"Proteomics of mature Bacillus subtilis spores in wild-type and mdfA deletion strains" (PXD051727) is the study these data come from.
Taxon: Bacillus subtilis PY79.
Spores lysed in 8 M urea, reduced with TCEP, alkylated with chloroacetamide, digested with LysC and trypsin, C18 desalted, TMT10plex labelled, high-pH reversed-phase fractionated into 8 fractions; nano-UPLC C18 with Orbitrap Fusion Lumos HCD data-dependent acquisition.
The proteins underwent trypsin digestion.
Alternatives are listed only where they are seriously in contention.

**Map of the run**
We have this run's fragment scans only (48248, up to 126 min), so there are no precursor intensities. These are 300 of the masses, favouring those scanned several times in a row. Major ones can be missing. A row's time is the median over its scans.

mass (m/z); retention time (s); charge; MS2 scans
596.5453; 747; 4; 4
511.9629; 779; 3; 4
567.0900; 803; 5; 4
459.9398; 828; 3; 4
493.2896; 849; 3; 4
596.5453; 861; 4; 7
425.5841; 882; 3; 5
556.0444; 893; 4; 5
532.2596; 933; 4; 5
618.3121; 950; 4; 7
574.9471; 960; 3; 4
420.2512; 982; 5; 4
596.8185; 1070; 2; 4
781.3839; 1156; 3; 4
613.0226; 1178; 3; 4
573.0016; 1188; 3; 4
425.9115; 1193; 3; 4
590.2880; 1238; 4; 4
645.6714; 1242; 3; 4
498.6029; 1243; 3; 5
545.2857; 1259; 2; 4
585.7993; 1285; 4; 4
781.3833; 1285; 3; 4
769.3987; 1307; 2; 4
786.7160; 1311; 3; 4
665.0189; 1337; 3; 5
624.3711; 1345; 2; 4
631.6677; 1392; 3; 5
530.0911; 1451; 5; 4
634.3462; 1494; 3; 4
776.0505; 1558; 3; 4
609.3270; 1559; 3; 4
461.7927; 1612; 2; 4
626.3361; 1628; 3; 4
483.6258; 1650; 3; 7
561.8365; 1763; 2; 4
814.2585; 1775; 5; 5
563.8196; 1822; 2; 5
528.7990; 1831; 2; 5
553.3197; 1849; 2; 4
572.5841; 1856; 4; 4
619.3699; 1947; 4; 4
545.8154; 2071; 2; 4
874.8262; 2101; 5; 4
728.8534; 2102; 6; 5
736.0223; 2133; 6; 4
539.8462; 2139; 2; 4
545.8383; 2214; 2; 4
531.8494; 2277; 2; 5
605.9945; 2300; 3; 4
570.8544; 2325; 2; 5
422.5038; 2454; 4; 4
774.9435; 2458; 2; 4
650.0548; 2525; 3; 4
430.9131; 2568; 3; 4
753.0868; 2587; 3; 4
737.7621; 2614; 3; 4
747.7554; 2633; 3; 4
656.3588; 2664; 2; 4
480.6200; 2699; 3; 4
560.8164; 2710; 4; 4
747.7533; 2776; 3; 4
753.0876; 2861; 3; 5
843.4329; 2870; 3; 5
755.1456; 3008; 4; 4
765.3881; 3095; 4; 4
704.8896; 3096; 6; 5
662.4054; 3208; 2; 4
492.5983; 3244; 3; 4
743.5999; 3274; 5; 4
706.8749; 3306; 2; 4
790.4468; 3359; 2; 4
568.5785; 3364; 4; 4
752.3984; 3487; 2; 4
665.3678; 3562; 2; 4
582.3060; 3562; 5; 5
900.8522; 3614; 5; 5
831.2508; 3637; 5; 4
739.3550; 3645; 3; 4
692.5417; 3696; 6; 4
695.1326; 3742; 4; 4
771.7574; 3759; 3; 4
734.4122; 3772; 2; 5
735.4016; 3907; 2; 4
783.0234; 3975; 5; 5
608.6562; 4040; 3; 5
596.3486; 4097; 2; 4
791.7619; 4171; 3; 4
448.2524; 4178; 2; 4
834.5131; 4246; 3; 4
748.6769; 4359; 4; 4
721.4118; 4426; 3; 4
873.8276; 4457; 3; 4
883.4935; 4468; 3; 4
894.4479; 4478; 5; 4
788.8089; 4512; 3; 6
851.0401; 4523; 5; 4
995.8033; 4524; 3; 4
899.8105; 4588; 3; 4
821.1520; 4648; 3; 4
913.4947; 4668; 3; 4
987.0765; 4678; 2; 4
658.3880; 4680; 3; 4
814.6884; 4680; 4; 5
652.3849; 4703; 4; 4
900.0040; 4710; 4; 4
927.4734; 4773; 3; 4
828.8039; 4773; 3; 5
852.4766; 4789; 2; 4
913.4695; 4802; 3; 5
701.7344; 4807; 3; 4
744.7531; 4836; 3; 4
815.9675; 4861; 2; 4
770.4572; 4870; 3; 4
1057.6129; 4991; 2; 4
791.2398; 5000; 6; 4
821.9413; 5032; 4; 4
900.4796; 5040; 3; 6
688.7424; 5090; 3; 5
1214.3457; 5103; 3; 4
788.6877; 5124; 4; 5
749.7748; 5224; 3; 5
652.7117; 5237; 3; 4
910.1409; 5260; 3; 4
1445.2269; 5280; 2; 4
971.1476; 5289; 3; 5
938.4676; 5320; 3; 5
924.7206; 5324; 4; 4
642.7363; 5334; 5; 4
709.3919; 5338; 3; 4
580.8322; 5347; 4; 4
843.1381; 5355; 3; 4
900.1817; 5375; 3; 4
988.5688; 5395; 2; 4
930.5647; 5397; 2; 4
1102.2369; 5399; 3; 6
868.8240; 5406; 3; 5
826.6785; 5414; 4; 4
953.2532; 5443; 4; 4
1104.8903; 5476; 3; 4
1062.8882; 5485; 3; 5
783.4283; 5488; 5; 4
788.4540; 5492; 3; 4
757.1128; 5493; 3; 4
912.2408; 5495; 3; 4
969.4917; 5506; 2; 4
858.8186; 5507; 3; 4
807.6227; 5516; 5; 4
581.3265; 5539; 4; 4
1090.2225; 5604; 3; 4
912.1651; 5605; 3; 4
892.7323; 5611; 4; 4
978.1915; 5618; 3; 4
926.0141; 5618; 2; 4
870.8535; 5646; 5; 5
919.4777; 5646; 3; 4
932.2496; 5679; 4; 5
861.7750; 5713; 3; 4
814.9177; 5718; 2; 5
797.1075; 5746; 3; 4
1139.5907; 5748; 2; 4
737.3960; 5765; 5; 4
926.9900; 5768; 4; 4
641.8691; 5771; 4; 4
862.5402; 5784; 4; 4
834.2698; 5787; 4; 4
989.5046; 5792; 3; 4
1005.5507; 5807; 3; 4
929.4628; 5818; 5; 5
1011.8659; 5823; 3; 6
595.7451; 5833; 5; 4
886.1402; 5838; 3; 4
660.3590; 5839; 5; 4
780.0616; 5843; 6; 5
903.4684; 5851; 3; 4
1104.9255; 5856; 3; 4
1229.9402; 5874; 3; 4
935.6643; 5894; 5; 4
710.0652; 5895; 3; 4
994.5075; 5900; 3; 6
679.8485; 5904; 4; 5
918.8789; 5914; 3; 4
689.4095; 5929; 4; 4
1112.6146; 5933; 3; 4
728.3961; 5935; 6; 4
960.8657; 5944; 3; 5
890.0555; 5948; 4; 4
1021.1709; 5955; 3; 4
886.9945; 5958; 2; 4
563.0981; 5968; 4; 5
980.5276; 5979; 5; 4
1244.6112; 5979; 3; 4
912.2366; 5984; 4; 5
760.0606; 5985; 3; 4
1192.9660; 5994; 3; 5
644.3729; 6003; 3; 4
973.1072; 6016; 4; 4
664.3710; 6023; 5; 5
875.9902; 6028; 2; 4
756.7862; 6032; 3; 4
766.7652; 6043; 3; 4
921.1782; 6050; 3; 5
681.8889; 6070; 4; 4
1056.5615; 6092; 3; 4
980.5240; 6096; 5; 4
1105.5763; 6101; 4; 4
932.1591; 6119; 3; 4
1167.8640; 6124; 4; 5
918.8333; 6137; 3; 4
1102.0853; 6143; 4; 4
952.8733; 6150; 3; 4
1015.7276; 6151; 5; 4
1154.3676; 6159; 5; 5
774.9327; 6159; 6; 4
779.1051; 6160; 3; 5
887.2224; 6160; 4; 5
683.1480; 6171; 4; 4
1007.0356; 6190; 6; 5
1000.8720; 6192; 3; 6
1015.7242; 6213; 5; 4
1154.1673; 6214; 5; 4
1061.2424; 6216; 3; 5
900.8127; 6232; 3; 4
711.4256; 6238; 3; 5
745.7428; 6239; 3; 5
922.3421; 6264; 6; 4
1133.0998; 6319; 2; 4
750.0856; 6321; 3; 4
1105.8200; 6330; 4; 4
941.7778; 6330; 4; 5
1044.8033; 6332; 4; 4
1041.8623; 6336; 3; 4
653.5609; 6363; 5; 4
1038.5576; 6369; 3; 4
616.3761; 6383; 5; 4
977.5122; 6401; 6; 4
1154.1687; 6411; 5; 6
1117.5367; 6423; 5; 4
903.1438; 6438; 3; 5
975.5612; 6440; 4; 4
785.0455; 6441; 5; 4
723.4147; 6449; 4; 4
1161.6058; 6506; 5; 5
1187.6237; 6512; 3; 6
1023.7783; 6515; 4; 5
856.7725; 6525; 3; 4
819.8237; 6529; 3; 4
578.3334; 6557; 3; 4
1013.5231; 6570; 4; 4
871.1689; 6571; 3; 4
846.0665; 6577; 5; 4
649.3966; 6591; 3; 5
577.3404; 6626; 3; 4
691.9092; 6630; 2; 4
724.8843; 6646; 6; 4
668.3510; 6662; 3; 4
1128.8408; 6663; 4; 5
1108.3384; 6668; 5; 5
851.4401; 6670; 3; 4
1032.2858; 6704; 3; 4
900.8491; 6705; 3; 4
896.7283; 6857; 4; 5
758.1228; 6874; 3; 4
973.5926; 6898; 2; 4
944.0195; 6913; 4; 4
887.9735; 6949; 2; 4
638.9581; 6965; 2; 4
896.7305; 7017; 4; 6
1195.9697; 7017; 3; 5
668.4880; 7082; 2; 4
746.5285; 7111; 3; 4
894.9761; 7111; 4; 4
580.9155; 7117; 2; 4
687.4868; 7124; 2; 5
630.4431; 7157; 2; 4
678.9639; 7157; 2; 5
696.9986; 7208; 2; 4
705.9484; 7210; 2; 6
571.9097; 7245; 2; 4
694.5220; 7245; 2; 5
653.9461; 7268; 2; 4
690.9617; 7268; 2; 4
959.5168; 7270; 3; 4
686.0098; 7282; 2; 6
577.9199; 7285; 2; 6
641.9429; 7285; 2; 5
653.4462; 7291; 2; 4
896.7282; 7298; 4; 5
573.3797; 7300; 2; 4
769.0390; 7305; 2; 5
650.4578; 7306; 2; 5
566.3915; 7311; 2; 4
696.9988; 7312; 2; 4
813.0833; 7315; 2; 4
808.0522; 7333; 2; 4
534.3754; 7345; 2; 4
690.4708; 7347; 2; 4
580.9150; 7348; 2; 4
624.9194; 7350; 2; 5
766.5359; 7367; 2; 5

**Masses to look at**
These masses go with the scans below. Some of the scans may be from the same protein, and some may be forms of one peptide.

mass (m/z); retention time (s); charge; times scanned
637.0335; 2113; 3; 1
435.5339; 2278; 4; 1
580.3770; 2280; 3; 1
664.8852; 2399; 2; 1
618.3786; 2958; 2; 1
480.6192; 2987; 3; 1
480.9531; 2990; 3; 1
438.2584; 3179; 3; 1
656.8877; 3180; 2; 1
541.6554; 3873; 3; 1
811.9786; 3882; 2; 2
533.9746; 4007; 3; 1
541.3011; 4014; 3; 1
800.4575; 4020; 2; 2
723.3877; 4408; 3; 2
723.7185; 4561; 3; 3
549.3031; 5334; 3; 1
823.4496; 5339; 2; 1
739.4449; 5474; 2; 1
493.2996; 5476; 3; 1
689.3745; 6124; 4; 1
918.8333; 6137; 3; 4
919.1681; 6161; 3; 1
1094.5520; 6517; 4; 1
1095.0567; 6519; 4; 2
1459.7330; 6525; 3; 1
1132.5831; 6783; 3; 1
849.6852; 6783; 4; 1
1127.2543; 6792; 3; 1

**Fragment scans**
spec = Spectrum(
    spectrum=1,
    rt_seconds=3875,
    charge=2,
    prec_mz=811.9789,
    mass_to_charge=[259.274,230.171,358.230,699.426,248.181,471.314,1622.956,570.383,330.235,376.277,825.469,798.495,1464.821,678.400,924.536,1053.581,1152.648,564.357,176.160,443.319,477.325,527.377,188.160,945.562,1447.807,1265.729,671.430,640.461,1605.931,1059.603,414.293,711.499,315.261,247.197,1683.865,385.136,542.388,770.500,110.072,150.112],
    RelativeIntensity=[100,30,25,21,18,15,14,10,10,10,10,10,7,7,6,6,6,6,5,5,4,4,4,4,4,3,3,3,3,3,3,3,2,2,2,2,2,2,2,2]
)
Peak identities:
- y1, 376.277
- y2, 477.325
- y3, 564.357
- y4, 678.400
- y5, 825.469
- y6, 924.536
- y7, 1053.581
- y8, 1152.648
- y9, 1265.729
- b1, 358.230
- b2, 471.314
- b3, 570.383
- b4, 699.426
- b5, 798.495
- b6, 945.562
- b7, 1059.603
- a1, 330.235
- a2, 443.319
- a3, 542.388
- a4, 671.430
- a5, 770.500
- precursor, 1622.956
- intact tag, 230.171
Call: (+229.16)-QIVEVFNSTK(+229.16) 0.99

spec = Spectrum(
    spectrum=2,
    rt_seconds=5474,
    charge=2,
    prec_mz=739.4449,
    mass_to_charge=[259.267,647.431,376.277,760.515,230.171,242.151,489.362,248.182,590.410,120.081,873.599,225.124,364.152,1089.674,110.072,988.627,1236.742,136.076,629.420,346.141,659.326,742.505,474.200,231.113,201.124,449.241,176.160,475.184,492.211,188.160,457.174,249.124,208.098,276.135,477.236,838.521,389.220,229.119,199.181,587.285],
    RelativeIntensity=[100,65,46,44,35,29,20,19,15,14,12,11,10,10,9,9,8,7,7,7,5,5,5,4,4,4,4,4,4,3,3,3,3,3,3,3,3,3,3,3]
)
Peak identities:
- y1, 376.277
- y2, 489.362
- y3, 590.410
- y4, 647.431
- y5, 760.515
- y6, 873.599
- y7, 988.627
- y8, 1089.674
- y9, 1236.742
- b2, 242.151
- b3, 389.220
- y4-H2O, 629.420
- y5-H2O, 742.505
- b2-NH3, 225.124
- b5-H2O, 587.285
- internal DI-CO, 201.124
- internal DI, 229.119
- internal FT-H2O, 231.113
- internal FT, 249.124
- internal QF, 276.135
- internal FTD-H2O, 346.141
- internal FTD, 364.152
- internal FTDI, 477.236
- internal QFTD, 492.211
- imm F, 120.081
- intact tag, 230.171
Call: LQFTDILGTIK(+229.16) 0.99

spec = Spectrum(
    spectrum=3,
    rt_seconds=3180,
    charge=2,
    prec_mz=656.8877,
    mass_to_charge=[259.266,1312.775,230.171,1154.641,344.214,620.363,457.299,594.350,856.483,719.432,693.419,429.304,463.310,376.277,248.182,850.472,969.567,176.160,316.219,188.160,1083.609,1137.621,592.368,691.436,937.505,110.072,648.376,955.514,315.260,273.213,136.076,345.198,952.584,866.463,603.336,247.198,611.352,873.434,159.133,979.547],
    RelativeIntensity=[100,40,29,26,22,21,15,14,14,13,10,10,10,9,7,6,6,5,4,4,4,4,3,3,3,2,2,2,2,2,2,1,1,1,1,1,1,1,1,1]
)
Peak identities:
- y1, 376.277
- y2, 463.310
- y3, 594.350
- y4, 693.419
- y5, 856.483
- y6, 969.567
- b1, 344.214
- b2, 457.299
- b3, 620.363
- b4, 719.432
- b5, 850.472
- b6, 937.505
- b3-NH3, 603.336
- a1, 316.219
- a2, 429.304
- a3, 592.368
- a4, 691.436
- precursor-NH3^2, 648.376
- precursor, 1312.775
- imm Y, 136.076
- intact tag, 230.171
Call: (+229.16)-NIYVMSK(+229.16) 0.99

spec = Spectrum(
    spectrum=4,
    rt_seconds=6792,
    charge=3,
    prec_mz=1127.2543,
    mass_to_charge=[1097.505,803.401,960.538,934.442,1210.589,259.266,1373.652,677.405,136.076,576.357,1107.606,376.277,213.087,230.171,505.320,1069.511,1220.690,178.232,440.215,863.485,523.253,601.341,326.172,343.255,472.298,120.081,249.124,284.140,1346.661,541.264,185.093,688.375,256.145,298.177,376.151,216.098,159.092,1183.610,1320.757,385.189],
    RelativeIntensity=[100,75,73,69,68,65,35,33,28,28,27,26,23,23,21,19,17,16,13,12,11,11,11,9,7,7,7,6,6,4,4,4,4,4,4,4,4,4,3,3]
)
Peak identities:
- y1, 376.277
- y2, 505.320
- y3, 576.357
- y4, 677.405
- y5, 863.485
- y6, 960.538
- y7, 1107.606
- y8, 1220.690
- b1, 343.255
- b2, 472.298
- b3, 601.341
- b4, 688.375
- b5, 803.401
- b6, 934.442
- b7, 1097.505
- b8, 1210.589
- b9, 1373.652
- a7, 1069.511
- internal PD-CO, 185.093
- internal PD, 213.087
- internal NT, 216.098
- internal TF, 249.124
- internal PW-CO, 256.145
- internal PW, 284.140
- internal PDL, 326.172
- internal YPD, 376.151
- internal PWT, 385.189
- internal PDLN, 440.215
- internal PDLNT, 541.264
- imm F, 120.081
- imm Y, 136.076
- imm W, 159.092
- intact tag, 230.171
Call: (+229.16)-IEESDMYLYPDLNTFVIFPWTAEK(+229.16) 0.90

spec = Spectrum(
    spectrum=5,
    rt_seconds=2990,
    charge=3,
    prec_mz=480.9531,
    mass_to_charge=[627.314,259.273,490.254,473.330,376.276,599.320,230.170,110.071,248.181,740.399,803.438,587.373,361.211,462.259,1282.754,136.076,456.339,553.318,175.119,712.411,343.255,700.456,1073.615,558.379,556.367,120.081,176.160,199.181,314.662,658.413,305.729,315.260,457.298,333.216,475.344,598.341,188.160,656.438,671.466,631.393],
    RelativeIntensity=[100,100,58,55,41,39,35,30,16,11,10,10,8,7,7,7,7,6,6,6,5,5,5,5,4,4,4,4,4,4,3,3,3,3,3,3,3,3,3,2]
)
Peak identities:
- y1, 376.276
- y2, 473.330
- y3, 587.373
- y4, 700.456
- b1, 361.211
- b2, 490.254
- b3, 627.314
- b4, 740.399
- a1, 333.216
- a2, 462.259
- a3, 599.320
- imm H, 110.071
- intact tag, 230.170
Call: (+229.16)-MEHLLNPK(+229.16) isolated at M+1 0.99

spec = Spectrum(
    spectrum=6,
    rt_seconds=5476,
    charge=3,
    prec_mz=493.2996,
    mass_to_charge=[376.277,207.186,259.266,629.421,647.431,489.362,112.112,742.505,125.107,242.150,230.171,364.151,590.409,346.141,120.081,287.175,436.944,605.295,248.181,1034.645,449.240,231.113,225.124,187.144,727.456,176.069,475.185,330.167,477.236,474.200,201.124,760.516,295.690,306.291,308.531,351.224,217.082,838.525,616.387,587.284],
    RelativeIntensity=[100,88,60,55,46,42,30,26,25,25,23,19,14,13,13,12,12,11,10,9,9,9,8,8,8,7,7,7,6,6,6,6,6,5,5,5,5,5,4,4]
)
The same neutral mass as scan 2, at another charge and at about the same time. The peaks in common include that scan's b2, y1, y2, y3, y4 and y5.
Peak identities:
- y1, 376.277
- y2, 489.362
- y3, 590.409
- y4, 647.431
- y5, 760.516
- b2, 242.150
- b5, 605.295
- y4-H2O, 629.421
- y5-H2O, 742.505
- b2-NH3, 225.124
- b5-H2O, 587.284
- internal TD, 217.082
- internal TDI, 330.167
- internal FTD-H2O, 346.141
- internal FTD, 364.151
- internal FTDI, 477.236
- imm F, 120.081
- intact tag, 230.171
Call: LQFTDILGTIK(+229.16) 0.99

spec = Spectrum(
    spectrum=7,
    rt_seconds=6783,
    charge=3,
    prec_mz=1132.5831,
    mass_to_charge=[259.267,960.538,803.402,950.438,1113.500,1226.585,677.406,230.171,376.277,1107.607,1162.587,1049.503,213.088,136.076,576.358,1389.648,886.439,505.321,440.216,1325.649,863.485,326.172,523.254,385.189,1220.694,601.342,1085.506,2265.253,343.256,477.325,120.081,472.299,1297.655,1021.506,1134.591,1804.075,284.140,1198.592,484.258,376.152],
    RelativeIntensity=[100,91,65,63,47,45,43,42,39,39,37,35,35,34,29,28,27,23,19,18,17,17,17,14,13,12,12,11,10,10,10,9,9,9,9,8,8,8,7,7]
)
Against scan 4, this peptide measures about 15.99 Da heavier. Shared peaks include scan 4's y1, y2, y3, y4, y5, y6, y7 and y8. Moved by the same mass: that scan's b6 to 950.438, b7 to 1113.500, b8 to 1226.585, b9 to 1389.648.
Peak identities:
- y1, 376.277
- y2, 505.321
- y3, 576.358
- y4, 677.406
- y5, 863.485
- y6, 960.538
- y7, 1107.607
- y8, 1220.694
- b1, 343.256
- b2, 472.299
- b3, 601.342
- b5, 803.402
- b6, 950.438
- b7, 1113.500
- b8, 1226.585
- b9, 1389.648
- b6-CH4SO, 886.439
- b7-CH4SO, 1049.503
- b8-CH4SO, 1162.587
- b9-CH4SO, 1325.649
- a7, 1085.506
- a8, 1198.592
- internal PD, 213.088
- internal PW, 284.140
- internal PDL, 326.172
- internal YPD, 376.152
- internal PWT, 385.189
- internal PDLN, 440.216
- imm F, 120.081
- imm Y, 136.076
- intact tag, 230.171
Call: (+229.16)-IEESDM(+15.99)YLYPDLNTFVIFPWTAEK(+229.16) 0.90

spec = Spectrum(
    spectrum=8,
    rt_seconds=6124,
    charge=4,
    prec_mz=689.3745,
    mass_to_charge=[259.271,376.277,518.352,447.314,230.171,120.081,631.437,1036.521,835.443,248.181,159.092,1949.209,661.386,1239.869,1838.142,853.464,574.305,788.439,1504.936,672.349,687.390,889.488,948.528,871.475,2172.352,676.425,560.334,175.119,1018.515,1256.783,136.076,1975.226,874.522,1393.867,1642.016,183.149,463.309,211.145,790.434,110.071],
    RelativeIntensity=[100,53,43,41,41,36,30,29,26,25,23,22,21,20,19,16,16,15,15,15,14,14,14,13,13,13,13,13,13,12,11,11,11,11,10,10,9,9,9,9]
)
Peak identities:
- y1, 376.277
- y2, 447.314
- y3, 518.352
- y4, 631.437
- y6, 874.522
- b3, 574.305
- b4, 687.390
- b5, 788.439
- b6, 889.488
- b7, 1036.521
- b6-H2O, 871.475
- b7-H2O, 1018.515
- internal PL-CO, 183.149
- internal PL, 211.145
- imm F, 120.081
- imm W, 159.092
- intact tag, 230.171
Call: (+229.16)-EQSITTM(+15.99)WLTSPLFN(+0.98)QLAAK(+229.16) 0.80 or (+229.16)-EQSITTM(+15.99)WLTSPLFNQ(+0.98)LAAK(+229.16) 0.15
The site of the modification is ambiguous.

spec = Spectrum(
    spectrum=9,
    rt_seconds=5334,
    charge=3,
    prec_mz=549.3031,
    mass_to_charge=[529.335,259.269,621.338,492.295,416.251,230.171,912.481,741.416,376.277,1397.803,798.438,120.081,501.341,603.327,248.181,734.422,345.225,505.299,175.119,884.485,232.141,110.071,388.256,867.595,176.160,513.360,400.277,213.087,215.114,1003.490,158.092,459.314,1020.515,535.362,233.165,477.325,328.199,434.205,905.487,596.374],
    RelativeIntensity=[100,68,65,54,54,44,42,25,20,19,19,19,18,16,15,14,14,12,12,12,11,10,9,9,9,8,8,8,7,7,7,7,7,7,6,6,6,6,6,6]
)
Peak identities:
- y1, 175.119
- y2, 232.141
- y3, 345.225
- y4, 492.295
- y5, 621.338
- y6, 734.422
- y8, 905.487
- y9, 1020.515
- b1, 416.251
- b2, 529.335
- b4, 741.416
- b5, 798.438
- b6, 912.481
- y1-NH3, 158.092
- y2-NH3, 215.114
- y3-NH3, 328.199
- y5-H2O, 603.327
- y9-NH3, 1003.490
- a1, 388.256
- a2, 501.341
- a6, 884.485
- internal PD, 213.087
- imm F, 120.081
- intact tag, 230.171
Call: (+229.16)-WLPDGNIEFLGR 0.95

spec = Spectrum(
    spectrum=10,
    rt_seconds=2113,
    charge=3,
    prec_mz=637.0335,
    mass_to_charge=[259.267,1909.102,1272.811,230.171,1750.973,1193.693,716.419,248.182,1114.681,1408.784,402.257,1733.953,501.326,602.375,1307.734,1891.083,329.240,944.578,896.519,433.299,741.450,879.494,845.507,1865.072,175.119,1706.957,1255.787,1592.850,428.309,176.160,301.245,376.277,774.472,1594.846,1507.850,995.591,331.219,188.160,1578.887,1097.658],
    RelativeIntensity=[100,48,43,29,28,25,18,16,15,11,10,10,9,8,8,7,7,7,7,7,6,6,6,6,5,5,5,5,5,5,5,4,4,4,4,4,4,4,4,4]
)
Peak identities:
- y1, 175.119
- y5, 896.519
- y6, 995.591
- y8, 1193.693
- y9, 1307.734
- y10, 1408.784
- y11, 1507.850
- y12, 1578.887
- b1, 331.219
- b2, 402.257
- b3, 501.326
- b4, 602.375
- b5, 716.419
- y5-NH3, 879.494
- precursor, 1909.102
- intact tag, 230.171
Call: (+229.16)-TAVTNPTVNSYK(+229.16)R 0.99

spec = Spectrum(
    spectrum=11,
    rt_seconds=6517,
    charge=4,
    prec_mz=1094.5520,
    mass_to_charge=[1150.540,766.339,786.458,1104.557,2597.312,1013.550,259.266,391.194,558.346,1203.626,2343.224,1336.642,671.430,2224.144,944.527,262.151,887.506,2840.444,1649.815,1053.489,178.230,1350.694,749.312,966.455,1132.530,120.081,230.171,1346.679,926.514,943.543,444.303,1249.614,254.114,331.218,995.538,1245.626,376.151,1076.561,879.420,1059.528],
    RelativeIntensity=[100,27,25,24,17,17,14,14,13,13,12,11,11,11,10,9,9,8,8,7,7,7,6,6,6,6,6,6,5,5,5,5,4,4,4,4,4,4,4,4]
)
Peak identities:
- y2, 262.151
- y3, 391.194
- y6, 766.339
- y7, 879.420
- y8, 966.455
- y9, 1053.489
- y10, 1150.540
- y11, 1249.614
- y12, 1336.642
- b1, 331.218
- b2, 444.303
- b3, 558.346
- b4, 671.430
- b5, 786.458
- b6, 887.506
- b7, 944.527
- b8, 1104.557
- b9, 1203.626
- b10, 1350.694
- b13, 1649.815
- b18, 2224.144
- b21, 2597.312
- y6-NH3, 749.312
- y10-H2O, 1132.530
- b7-H2O, 926.514
- a8, 1076.561
- internal PYD, 376.151
- imm F, 120.081
- intact tag, 230.171
Call: (+229.16)-TINIDTGC(+57.02)VFGNQLTGFRFPEIETVSVPSSLPYDESR 0.99

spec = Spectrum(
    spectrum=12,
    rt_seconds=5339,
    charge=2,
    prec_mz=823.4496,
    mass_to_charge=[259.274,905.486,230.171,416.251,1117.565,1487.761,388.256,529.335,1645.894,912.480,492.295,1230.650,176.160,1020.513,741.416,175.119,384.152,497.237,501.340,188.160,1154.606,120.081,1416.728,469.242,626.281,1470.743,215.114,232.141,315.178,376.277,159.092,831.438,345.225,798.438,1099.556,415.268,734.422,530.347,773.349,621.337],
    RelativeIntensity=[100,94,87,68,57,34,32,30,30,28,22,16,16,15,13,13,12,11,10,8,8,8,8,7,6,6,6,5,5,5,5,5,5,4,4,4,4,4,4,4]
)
The same neutral mass as scan 9, in a different charge state and at about the same time. The peaks in common include scan 9's y1, y2, y3, y4, y5, y6, y8 and y9.
Peak identities:
- y1, 175.119
- y2, 232.141
- y3, 345.225
- y4, 492.295
- y5, 621.337
- y6, 734.422
- y8, 905.486
- y9, 1020.513
- y10, 1117.565
- y11, 1230.650
- b1, 416.251
- b2, 529.335
- b4, 741.416
- b5, 798.438
- b6, 912.480
- b8, 1154.606
- y2-NH3, 215.114
- y7-NH3, 831.438
- y10-H2O, 1099.556
- a1, 388.256
- a2, 501.340
- precursor, 1645.894
- internal PDGN, 384.152
- internal PDGNI, 497.237
- internal PDGNIE, 626.281
- imm F, 120.081
- imm W, 159.092
- intact tag, 230.171
Call: (+229.16)-WLPDGNIEFLGR 0.95

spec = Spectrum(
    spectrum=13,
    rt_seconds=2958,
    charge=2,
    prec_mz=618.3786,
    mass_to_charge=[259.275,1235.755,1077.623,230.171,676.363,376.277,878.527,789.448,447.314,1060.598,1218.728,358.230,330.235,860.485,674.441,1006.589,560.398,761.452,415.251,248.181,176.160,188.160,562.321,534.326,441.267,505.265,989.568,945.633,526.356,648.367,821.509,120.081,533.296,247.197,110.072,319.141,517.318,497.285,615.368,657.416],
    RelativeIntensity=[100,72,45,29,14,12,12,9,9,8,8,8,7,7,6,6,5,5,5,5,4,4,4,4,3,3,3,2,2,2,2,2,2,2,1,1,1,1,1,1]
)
Peak identities:
- y1, 376.277
- y2, 447.314
- y3, 560.398
- y4, 674.441
- y5, 821.509
- y6, 878.527
- b1, 358.230
- b2, 415.251
- b3, 562.321
- b4, 676.363
- b5, 789.448
- b6, 860.485
- y4-NH3, 657.416
- a1, 330.235
- a3, 534.326
- a4, 648.367
- a5, 761.452
- precursor, 1235.755
- internal GFN, 319.141
- imm F, 120.081
- intact tag, 230.171
Call: (+229.16)-QGFNLAK(+229.16) 0.99

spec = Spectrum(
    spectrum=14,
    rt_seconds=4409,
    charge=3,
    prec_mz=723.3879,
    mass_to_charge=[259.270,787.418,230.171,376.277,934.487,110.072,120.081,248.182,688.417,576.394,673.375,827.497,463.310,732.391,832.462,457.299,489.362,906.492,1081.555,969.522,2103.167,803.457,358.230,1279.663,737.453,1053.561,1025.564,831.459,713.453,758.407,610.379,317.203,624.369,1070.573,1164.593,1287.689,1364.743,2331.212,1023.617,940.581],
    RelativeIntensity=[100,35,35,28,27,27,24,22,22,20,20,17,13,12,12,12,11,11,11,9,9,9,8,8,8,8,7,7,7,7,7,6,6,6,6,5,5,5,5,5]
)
Peak identities:
- y1, 376.277
- y2, 489.362
- y3, 576.394
- y4, 713.453
- y6, 827.497
- y7, 940.581
- b2, 358.230
- b3, 457.299
- b5, 673.375
- b6, 787.418
- b7, 934.487
- b8, 1081.555
- y8-CH4SO, 1023.617
- b9-CH4SO, 1164.593
- a7, 906.492
- a8, 1053.561
- imm H, 110.072
- imm F, 120.081
- intact tag, 230.171
Call: (+229.16)-AGVTDNFFM(+15.99)IGGHSLK(+229.16) 0.99

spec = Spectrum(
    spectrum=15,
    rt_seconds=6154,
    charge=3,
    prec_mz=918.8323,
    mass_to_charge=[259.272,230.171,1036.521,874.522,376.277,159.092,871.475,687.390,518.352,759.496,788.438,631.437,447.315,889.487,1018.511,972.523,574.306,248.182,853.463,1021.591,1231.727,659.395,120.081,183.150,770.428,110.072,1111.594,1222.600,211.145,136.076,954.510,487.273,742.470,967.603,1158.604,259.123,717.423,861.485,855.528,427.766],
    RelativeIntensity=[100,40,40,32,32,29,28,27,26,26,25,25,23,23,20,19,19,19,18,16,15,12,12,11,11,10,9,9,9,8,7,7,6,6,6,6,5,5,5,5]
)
Peak identities:
- y1, 376.277
- y2, 447.315
- y3, 518.352
- y4, 631.437
- y5, 759.496
- y6, 874.522
- y7, 1021.591
- y9, 1231.727
- b2, 487.273
- b3, 574.306
- b4, 687.390
- b5, 788.438
- b6, 889.487
- b7, 1036.521
- b8, 1222.600
- y5-NH3, 742.470
- b5-H2O, 770.428
- b6-H2O, 871.475
- b7-CH4SO, 972.523
- b7-H2O, 1018.511
- b8-CH4SO, 1158.604
- a4, 659.395
- internal PL-CO, 183.150
- internal PL, 211.145
- imm F, 120.081
- imm W, 159.092
- intact tag, 230.171
Call: (+229.16)-EQSITTM(+15.99)WLTSPLFN(+0.98)QLAAK(+229.16) 0.98

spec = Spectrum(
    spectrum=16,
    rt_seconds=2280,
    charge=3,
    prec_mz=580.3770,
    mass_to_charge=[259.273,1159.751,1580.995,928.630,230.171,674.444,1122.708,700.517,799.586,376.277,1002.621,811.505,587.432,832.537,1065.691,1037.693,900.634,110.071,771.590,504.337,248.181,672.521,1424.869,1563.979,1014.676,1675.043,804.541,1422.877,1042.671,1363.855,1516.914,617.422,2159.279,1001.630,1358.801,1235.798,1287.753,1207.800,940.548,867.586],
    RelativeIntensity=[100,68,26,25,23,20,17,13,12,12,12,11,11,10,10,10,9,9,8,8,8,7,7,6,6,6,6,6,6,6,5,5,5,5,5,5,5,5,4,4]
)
Peak identities:
- y1, 376.277
- y2, 504.337
- y3, 617.422
- y4, 674.444
- y5, 811.505
- y6, 940.548
- b1, 587.432
- b2, 700.517
- b3, 799.586
- b4, 928.630
- b5, 1065.691
- b6, 1122.708
- b7, 1235.798
- b8, 1363.855
- a2, 672.521
- a3, 771.590
- a4, 900.634
- a5, 1037.693
- a7, 1207.800
- imm H, 110.071
- intact tag, 230.171
Call: (+229.16)-K(+229.16)LVEHGLQK(+229.16) 0.99

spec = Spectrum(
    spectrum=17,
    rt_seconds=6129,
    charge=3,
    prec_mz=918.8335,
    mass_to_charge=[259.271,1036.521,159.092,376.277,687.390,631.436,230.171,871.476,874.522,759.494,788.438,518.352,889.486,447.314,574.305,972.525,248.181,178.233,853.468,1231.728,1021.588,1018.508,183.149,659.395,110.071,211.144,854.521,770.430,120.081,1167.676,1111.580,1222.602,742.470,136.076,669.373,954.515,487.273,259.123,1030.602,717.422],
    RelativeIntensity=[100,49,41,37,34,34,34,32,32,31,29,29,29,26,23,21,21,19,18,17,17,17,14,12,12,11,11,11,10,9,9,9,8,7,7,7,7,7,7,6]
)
The same precursor as scan 15 and at about the same time. Shared peaks include that scan's y1, y2, y3, y4, y5, y6, y7 and y9.
Peak identities:
- y1, 376.277
- y2, 447.314
- y3, 518.352
- y4, 631.436
- y5, 759.494
- y6, 874.522
- y7, 1021.588
- y9, 1231.728
- b2, 487.273
- b3, 574.305
- b4, 687.390
- b5, 788.438
- b6, 889.486
- b7, 1036.521
- b8, 1222.602
- y5-NH3, 742.470
- b4-H2O, 669.373
- b5-H2O, 770.430
- b6-H2O, 871.476
- b7-CH4SO, 972.525
- b7-H2O, 1018.508
- a4, 659.395
- internal PL-CO, 183.149
- internal PL, 211.144
- imm F, 120.081
- imm W, 159.092
- intact tag, 230.171
Call: (+229.16)-EQSITTM(+15.99)WLTSPLFN(+0.98)QLAAK(+229.16) 0.98

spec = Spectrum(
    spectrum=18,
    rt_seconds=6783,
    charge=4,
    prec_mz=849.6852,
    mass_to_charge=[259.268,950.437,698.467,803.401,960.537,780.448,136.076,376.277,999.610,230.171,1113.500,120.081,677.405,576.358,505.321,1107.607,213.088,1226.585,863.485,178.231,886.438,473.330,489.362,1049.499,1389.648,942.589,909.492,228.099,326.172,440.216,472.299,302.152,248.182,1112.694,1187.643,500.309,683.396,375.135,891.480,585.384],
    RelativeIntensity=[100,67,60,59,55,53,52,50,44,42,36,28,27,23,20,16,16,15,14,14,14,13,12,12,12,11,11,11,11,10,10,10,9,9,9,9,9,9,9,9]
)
Same neutral mass as scan 7, in a different charge state and at about the same time. Recurring here: that scan's b9, y1, y2, y3, y4, y5, y6 and y7.
Peak identities:
- y1, 376.277
- y2, 505.321
- y3, 576.358
- y4, 677.405
- y5, 863.485
- y6, 960.537
- y7, 1107.607
- b2, 472.299
- b5, 803.401
- b6, 950.437
- b7, 1113.500
- b8, 1226.585
- b9, 1389.648
- b6-CH4SO, 886.438
- b7-CH4SO, 1049.499
- internal PD, 213.088
- internal PDL, 326.172
- internal PDLN, 440.216
- imm F, 120.081
- imm Y, 136.076
- intact tag, 230.171
Call: (+229.16)-IEESDM(+15.99)YLYPDLNTFVIFPWTAEK(+229.16) 0.99

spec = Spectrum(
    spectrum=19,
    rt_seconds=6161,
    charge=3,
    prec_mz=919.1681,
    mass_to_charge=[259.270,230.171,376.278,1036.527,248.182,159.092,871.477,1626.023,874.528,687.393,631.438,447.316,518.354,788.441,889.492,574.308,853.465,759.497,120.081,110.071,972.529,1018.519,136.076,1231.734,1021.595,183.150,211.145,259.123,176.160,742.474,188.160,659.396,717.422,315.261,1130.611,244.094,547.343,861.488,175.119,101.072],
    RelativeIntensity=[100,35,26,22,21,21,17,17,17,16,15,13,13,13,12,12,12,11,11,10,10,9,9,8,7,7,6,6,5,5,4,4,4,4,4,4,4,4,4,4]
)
Peak identities:
- y1, 376.278
- y2, 447.316
- y3, 518.354
- y4, 631.438
- y5, 759.497
- y6, 874.528
- y7, 1021.595
- y9, 1231.734
- b3, 574.308
- b4, 687.393
- b5, 788.441
- b6, 889.492
- b7, 1036.527
- y5-NH3, 742.474
- b6-H2O, 871.477
- b7-CH4SO, 972.529
- b7-H2O, 1018.519
- a4, 659.396
- internal PL-CO, 183.150
- internal PL, 211.145
- internal N(+0.98)Q, 244.094
- imm Q, 101.072
- imm F, 120.081
- imm W, 159.092
- intact tag, 230.171
Call: (+229.16)-EQSITTM(+15.99)WLTSPLFN(+0.98)QLAAK(+229.16) isolated at M+1 0.90

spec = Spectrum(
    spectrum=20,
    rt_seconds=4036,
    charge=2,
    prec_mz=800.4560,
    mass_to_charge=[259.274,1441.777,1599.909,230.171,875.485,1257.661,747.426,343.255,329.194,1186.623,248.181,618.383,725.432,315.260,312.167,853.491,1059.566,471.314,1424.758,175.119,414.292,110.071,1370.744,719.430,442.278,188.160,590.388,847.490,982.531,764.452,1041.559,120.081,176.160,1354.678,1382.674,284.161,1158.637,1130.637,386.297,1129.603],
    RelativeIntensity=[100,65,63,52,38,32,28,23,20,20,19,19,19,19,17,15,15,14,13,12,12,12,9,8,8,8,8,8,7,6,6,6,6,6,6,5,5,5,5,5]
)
Peak identities:
- y1, 175.119
- y3, 329.194
- y4, 442.278
- y7, 725.432
- y8, 853.491
- y9, 982.531
- y10, 1129.603
- y11, 1186.623
- y12, 1257.661
- b1, 343.255
- b2, 414.292
- b3, 471.314
- b4, 618.383
- b5, 747.426
- b6, 875.485
- b8, 1059.566
- b9, 1158.637
- y3-NH3, 312.167
- b8-H2O, 1041.559
- a1, 315.260
- a2, 386.297
- a4, 590.388
- a5, 719.430
- a6, 847.490
- a9, 1130.637
- precursor, 1599.909
- internal PSV, 284.161
- imm F, 120.081
- intact tag, 230.171
Call: (+229.16)-LAGFEQPSVLPGR 0.99

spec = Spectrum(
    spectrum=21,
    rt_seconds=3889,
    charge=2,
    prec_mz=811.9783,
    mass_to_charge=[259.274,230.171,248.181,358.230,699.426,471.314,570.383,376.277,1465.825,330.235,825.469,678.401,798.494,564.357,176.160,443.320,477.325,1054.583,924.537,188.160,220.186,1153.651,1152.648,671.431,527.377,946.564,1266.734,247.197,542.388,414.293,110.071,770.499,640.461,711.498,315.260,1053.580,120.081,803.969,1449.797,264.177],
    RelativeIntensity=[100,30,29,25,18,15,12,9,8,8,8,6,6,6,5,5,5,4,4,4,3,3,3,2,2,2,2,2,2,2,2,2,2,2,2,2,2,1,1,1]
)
The same precursor as scan 1 and at about the same time. Recurring here: scan 1's y1, y2, y3, y4, y5, y6, y7 and y8.
Peak identities:
- y1, 376.277
- y2, 477.325
- y3, 564.357
- y4, 678.401
- y5, 825.469
- y6, 924.537
- y7, 1053.580
- y8, 1152.648
- b1, 358.230
- b2, 471.314
- b3, 570.383
- b4, 699.426
- b5, 798.494
- a1, 330.235
- a2, 443.320
- a3, 542.388
- a4, 671.431
- a5, 770.499
- imm F, 120.081
- intact tag, 230.171
- y8 M+1, 1153.651
Call: (+229.16)-QIVEVFNSTK(+229.16) 0.99

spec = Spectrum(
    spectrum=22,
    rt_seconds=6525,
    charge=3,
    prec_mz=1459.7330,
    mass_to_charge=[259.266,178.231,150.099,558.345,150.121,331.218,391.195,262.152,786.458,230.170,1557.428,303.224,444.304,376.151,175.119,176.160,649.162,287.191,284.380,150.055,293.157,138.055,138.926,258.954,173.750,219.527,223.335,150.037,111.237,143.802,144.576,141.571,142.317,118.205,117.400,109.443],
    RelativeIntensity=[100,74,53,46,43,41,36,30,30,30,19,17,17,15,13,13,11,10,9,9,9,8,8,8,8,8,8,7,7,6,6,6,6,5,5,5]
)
Peak identities:
- y1, 175.119
- y2, 262.152
- y3, 391.195
- b1, 331.218
- b2, 444.304
- b3, 558.345
- b5, 786.458
- a1, 303.224
- internal PYD, 376.151
- intact tag, 230.170
Call: (+229.16)-TINIDTGC(+57.02)VFGNQLTGFRFPEIETVSVPSSLPYDESR isolated at M+2 0.55

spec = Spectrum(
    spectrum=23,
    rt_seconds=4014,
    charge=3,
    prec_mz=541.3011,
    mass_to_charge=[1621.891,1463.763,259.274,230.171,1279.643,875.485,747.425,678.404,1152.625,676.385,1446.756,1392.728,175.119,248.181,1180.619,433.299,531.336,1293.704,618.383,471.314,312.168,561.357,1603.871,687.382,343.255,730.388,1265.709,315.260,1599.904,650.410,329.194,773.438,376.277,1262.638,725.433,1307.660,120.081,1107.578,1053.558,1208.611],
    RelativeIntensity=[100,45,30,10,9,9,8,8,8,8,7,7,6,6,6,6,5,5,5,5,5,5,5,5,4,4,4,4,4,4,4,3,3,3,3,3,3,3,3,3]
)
Peak identities: no ion series assigned
Call: none found

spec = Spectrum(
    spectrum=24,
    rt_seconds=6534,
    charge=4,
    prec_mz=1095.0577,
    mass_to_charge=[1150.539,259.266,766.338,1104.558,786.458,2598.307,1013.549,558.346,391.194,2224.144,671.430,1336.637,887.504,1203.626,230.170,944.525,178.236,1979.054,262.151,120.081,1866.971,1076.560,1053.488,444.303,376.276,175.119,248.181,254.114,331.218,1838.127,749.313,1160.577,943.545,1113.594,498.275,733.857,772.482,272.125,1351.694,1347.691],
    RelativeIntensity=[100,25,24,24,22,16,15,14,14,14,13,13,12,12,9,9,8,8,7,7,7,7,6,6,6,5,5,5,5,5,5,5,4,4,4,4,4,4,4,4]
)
Peak identities:
- y1, 175.119
- y2, 262.151
- y3, 391.194
- y6, 766.338
- y9, 1053.488
- y10, 1150.539
- y12, 1336.637
- b1, 331.218
- b2, 444.303
- b3, 558.346
- b4, 671.430
- b5, 786.458
- b6, 887.504
- b7, 944.525
- b8, 1104.558
- b9, 1203.626
- b18, 2224.144
- y6-NH3, 749.313
- a8, 1076.560
- internal PSS-H2O, 254.114
- internal PSS, 272.125
- imm F, 120.081
- intact tag, 230.170
Call: (+229.16)-TINIDTGC(+57.02)VFGNQLTGFRFPEIETVSVPSSLPYDESR isolated at M+2 0.85

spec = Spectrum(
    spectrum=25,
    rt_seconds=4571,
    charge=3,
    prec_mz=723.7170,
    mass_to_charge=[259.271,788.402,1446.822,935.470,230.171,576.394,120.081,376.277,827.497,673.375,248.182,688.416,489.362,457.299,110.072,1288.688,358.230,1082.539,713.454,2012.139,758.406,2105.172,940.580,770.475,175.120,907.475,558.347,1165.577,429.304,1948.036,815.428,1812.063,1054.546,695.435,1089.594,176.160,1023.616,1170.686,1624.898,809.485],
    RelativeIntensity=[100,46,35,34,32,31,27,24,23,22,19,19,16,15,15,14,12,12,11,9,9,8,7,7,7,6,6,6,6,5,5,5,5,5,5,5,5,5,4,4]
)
Against scan 14, the neutral mass is about 0.99 Da heavier. Recurring here: scan 14's b3, b5, y1, y2, y3, y4, y6 and y7. Moved by the same mass: that scan's b6 to 788.402, b7 to 935.470, b8 to 1082.539.
Peak identities:
- y1, 376.277
- y2, 489.362
- y3, 576.394
- y4, 713.454
- y5, 770.475
- y6, 827.497
- y7, 940.580
- b2, 358.230
- b3, 457.299
- b4, 558.347
- b5, 673.375
- b6, 788.402
- b7, 935.470
- b8, 1082.539
- y6-H2O, 809.485
- y8-CH4SO, 1023.616
- y9-CH4SO, 1170.686
- b9-CH4SO, 1165.577
- a3, 429.304
- a7, 907.475
- a8, 1054.546
- imm H, 110.072
- imm F, 120.081
- intact tag, 230.171
Call: (+229.16)-AGVTDN(+0.98)FFM(+15.99)IGGHSLK(+229.16) 0.99

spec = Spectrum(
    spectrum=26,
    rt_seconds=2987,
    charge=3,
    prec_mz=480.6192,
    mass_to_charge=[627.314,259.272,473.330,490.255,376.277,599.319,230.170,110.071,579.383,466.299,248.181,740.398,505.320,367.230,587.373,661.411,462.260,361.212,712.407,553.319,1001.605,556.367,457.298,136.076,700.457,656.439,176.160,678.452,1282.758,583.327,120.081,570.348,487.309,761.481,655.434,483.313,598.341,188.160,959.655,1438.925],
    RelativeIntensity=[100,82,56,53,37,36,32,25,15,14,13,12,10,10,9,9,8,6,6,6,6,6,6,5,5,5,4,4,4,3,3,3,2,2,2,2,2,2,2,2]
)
Peak identities:
- y1, 376.277
- y2, 473.330
- y3, 587.373
- y4, 700.457
- b1, 361.212
- b2, 490.255
- b3, 627.314
- b4, 740.398
- y3-NH3, 570.348
- a2, 462.260
- a3, 599.319
- a4, 712.407
- imm H, 110.071
- intact tag, 230.170
Call: (+229.16)-MEHLLNPK(+229.16) 0.99

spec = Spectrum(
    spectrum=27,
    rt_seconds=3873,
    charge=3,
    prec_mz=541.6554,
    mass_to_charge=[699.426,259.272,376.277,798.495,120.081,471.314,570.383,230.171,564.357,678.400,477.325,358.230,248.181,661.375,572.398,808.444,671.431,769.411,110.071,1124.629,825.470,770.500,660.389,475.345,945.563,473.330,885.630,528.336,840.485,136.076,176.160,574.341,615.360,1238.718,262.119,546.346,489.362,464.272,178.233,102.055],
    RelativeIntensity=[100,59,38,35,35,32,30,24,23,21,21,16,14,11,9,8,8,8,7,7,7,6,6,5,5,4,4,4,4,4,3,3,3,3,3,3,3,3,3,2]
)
Same neutral mass as scan 1, at another charge and at about the same time. Shared peaks include scan 1's b4, b5, b6, y1, y2, y3, y4 and y5.
Peak identities:
- y1, 376.277
- y2, 477.325
- y3, 564.357
- y4, 678.400
- y5, 825.470
- b1, 358.230
- b2, 471.314
- b3, 570.383
- b4, 699.426
- b5, 798.495
- b6, 945.563
- y3-H2O, 546.346
- y4-H2O, 660.389
- y4-NH3, 661.375
- y5-NH3, 808.444
- a4, 671.431
- a5, 770.500
- internal FN, 262.119
- imm E, 102.055
- imm F, 120.081
- intact tag, 230.171
Call: (+229.16)-QIVEVFNSTK(+229.16) 0.99

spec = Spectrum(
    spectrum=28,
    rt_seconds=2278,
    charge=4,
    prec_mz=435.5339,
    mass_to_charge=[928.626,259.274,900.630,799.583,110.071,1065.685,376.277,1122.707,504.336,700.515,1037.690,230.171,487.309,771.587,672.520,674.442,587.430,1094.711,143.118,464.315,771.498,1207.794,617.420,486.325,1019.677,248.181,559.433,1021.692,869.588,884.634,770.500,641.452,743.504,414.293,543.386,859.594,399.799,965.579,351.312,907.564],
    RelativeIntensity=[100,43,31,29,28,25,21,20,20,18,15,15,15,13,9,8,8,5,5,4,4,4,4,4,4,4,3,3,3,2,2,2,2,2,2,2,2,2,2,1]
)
Same neutral mass as scan 16, in a different charge state and at about the same time. Recurring here: that scan's b3, b4, b5, b6, y1, y2, y3 and y4.
Peak identities:
- y1, 376.277
- y2, 504.336
- y3, 617.420
- y4, 674.442
- b1, 587.430
- b2, 700.515
- b3, 799.583
- b4, 928.626
- b5, 1065.685
- b6, 1122.707
- y2-H2O, 486.325
- y2-NH3, 487.309
- a1, 559.433
- a2, 672.520
- a3, 771.587
- a4, 900.630
- a5, 1037.690
- a6, 1094.711
- imm H, 110.071
- intact tag, 230.171
Call: (+229.16)-K(+229.16)LVEHGLQK(+229.16) 0.99

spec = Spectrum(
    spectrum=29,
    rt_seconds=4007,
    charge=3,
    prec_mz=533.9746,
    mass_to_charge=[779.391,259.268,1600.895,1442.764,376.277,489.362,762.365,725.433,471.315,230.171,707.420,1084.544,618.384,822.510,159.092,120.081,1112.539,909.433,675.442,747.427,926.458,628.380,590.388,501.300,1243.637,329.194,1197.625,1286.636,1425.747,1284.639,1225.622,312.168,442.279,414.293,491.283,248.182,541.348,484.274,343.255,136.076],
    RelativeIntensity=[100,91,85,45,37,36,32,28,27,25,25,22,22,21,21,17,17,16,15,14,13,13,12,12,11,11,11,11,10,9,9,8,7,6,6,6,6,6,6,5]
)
The same neutral mass as scan 20, in a different charge state and at about the same time. Recurring here: that scan's b1, b2, b3, b4, b5, y3, y4 and y7.
Peak identities:
- y3, 329.194
- y4, 442.279
- y5, 541.348
- y6, 628.380
- y7, 725.433
- b1, 343.255
- b2, 414.293
- b3, 471.315
- b4, 618.384
- b5, 747.427
- y3-NH3, 312.168
- y7-H2O, 707.420
- a4, 590.388
- imm F, 120.081
- intact tag, 230.171
Call: (+229.16)-LAGFEQPSVLPGR 0.99
Probable co-eluting peptide: (+229.16)-DRYDFWLK(+229.16), charge 3, m/z 534.30; its peaks: y1 376.277, y2 489.362, b2 501.300, y3 675.442, b4 779.391, y4 822.510, b5 926.458, b6 1112.539, b7 1225.622

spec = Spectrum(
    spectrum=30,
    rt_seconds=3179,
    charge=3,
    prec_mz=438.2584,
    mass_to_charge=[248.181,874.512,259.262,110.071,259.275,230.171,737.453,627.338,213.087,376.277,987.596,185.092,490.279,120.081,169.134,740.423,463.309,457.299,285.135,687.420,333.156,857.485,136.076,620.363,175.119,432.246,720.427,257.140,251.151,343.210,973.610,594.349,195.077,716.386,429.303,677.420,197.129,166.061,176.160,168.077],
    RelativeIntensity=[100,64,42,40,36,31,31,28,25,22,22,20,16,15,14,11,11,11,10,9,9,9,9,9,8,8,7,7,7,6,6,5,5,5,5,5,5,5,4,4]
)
The same neutral mass as scan 3, at another charge and at about the same time. Shared peaks include that scan's b2, b3, y1, y2 and y3.
Peak identities:
- y1, 376.277
- y2, 463.309
- y3, 594.349
- b2, 457.299
- b3, 620.363
- a2, 429.303
- imm Y, 136.076
- intact tag, 230.171
Call: (+229.16)-NIYVMSK(+229.16) 0.90

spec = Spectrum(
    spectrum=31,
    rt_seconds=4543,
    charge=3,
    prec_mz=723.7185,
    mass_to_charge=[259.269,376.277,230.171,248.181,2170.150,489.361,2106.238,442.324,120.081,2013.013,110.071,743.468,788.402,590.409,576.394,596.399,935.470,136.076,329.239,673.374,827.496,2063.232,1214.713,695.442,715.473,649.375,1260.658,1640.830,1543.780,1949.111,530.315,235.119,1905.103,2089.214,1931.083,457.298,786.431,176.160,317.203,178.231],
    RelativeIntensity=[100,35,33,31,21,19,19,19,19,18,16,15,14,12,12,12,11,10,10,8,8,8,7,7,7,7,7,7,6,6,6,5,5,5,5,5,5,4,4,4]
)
Same precursor as scan 25 and at about the same time. Shared peaks include scan 25's b3, b5, b6, b7, y1, y2, y3 and y6.
Peak identities:
- y1, 376.277
- y2, 489.361
- y3, 576.394
- y6, 827.496
- b3, 457.298
- b5, 673.374
- b6, 788.402
- b7, 935.470
- y4-H2O, 695.442
- imm H, 110.071
- imm F, 120.081
- intact tag, 230.171
Call: (+229.16)-AGVTDN(+0.98)FFM(+15.99)IGGHSLK(+229.16) 0.99

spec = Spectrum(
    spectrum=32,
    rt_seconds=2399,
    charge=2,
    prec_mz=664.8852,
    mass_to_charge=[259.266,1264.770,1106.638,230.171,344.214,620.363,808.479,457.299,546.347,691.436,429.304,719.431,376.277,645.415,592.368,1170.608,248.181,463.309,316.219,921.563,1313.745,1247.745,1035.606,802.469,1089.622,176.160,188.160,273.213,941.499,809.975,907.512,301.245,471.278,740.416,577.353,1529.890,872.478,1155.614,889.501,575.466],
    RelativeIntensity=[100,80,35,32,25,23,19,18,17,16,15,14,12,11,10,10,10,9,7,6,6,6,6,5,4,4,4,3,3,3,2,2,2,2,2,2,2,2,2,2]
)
Against scan 3, the neutral mass is about 16.00 Da heavier. Recurring here: scan 3's b1, b2, b3, b4, y1 and y2. Moved by the same mass: scan 3's y5 to 872.478.
Peak identities:
- y1, 376.277
- y2, 463.309
- y5, 872.478
- b1, 344.214
- b2, 457.299
- b3, 620.363
- b4, 719.431
- y3-CH4SO, 546.347
- y4-CH4SO, 645.415
- y5-CH4SO, 808.479
- y6-CH4SO, 921.563
- b5-CH4SO, 802.469
- b6-CH4SO, 889.501
- a1, 316.219
- a2, 429.304
- a3, 592.368
- a4, 691.436
- intact tag, 230.171
Call: (+229.16)-NIYVM(+15.99)SK(+229.16) 0.99

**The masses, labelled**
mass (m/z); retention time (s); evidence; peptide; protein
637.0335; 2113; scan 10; (+229.16)-TAVTNPTVNSYK(+229.16)R; glnA
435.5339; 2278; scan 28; (+229.16)-K(+229.16)LVEHGLQK(+229.16); srfAB
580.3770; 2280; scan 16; (+229.16)-K(+229.16)LVEHGLQK(+229.16); srfAB
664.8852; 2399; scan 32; (+229.16)-NIYVM(+15.99)SK(+229.16); glnA
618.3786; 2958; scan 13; (+229.16)-QGFNLAK(+229.16); srfAB
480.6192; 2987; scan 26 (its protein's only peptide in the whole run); (+229.16)-MEHLLNPK(+229.16); dapX (rests on one peptide)
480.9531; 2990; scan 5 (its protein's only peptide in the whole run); (+229.16)-MEHLLNPK(+229.16) isolated at M+1; dapX (rests on one peptide)
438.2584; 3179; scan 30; (+229.16)-NIYVMSK(+229.16); glnA
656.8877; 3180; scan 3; (+229.16)-NIYVMSK(+229.16); glnA
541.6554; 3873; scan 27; (+229.16)-QIVEVFNSTK(+229.16); srfAB
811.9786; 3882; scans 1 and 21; (+229.16)-QIVEVFNSTK(+229.16); srfAB
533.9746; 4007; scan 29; (+229.16)-LAGFEQPSVLPGR; srfAB
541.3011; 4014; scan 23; unlabelled; -
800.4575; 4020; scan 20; (+229.16)-LAGFEQPSVLPGR; srfAB
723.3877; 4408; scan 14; (+229.16)-AGVTDNFFM(+15.99)IGGHSLK(+229.16); srfAB
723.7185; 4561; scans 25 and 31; (+229.16)-AGVTDN(+0.98)FFM(+15.99)IGGHSLK(+229.16); srfAB
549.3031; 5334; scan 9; (+229.16)-WLPDGNIEFLGR; srfAB
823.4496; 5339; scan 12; (+229.16)-WLPDGNIEFLGR; srfAB
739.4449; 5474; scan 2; LQFTDILGTIK(+229.16); glnA
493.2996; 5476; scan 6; LQFTDILGTIK(+229.16); glnA
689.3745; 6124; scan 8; (+229.16)-EQSITTM(+15.99)WLTSPLFN(+0.98)QLAAK(+229.16) (site uncertain); srfAB
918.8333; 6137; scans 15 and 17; (+229.16)-EQSITTM(+15.99)WLTSPLFN(+0.98)QLAAK(+229.16); srfAB
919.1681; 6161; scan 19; (+229.16)-EQSITTM(+15.99)WLTSPLFN(+0.98)QLAAK(+229.16) isolated at M+1; srfAB
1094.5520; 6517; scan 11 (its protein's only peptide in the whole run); (+229.16)-TINIDTGC(+57.02)VFGNQLTGFRFPEIETVSVPSSLPYDESR; prpE (rests on one peptide)
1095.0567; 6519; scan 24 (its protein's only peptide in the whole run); (+229.16)-TINIDTGC(+57.02)VFGNQLTGFRFPEIETVSVPSSLPYDESR isolated at M+2; prpE (rests on one peptide)
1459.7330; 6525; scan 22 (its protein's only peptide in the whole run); (+229.16)-TINIDTGC(+57.02)VFGNQLTGFRFPEIETVSVPSSLPYDESR isolated at M+2 (uncertain); prpE, if the peptide is right (rests on one peptide)
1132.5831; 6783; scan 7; (+229.16)-IEESDM(+15.99)YLYPDLNTFVIFPWTAEK(+229.16); glnA
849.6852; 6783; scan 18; (+229.16)-IEESDM(+15.99)YLYPDLNTFVIFPWTAEK(+229.16); glnA
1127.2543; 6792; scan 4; (+229.16)-IEESDMYLYPDLNTFVIFPWTAEK(+229.16); glnA

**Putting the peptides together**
- Scans 1, 8, 9, 12, 13, 14, 15, 16, 17, 19, 20, 21, 25, 27, 28, 29 and 31: 7 peptides of Surfactin synthase subunit 2 (srfAB, Q04747). These scans cover residues 114-120, 203-215, 449-458, 506-514, 694-713, 845-856 and 986-1001 of its 3583 residues.
- Scans 2, 3, 4, 6, 7, 10, 18, 30 and 32: 4 peptides of Glutamine synthetase (glnA, P12425). These scans cover residues 23-33, 63-86, 286-298 and 371-377 of its 444 residues.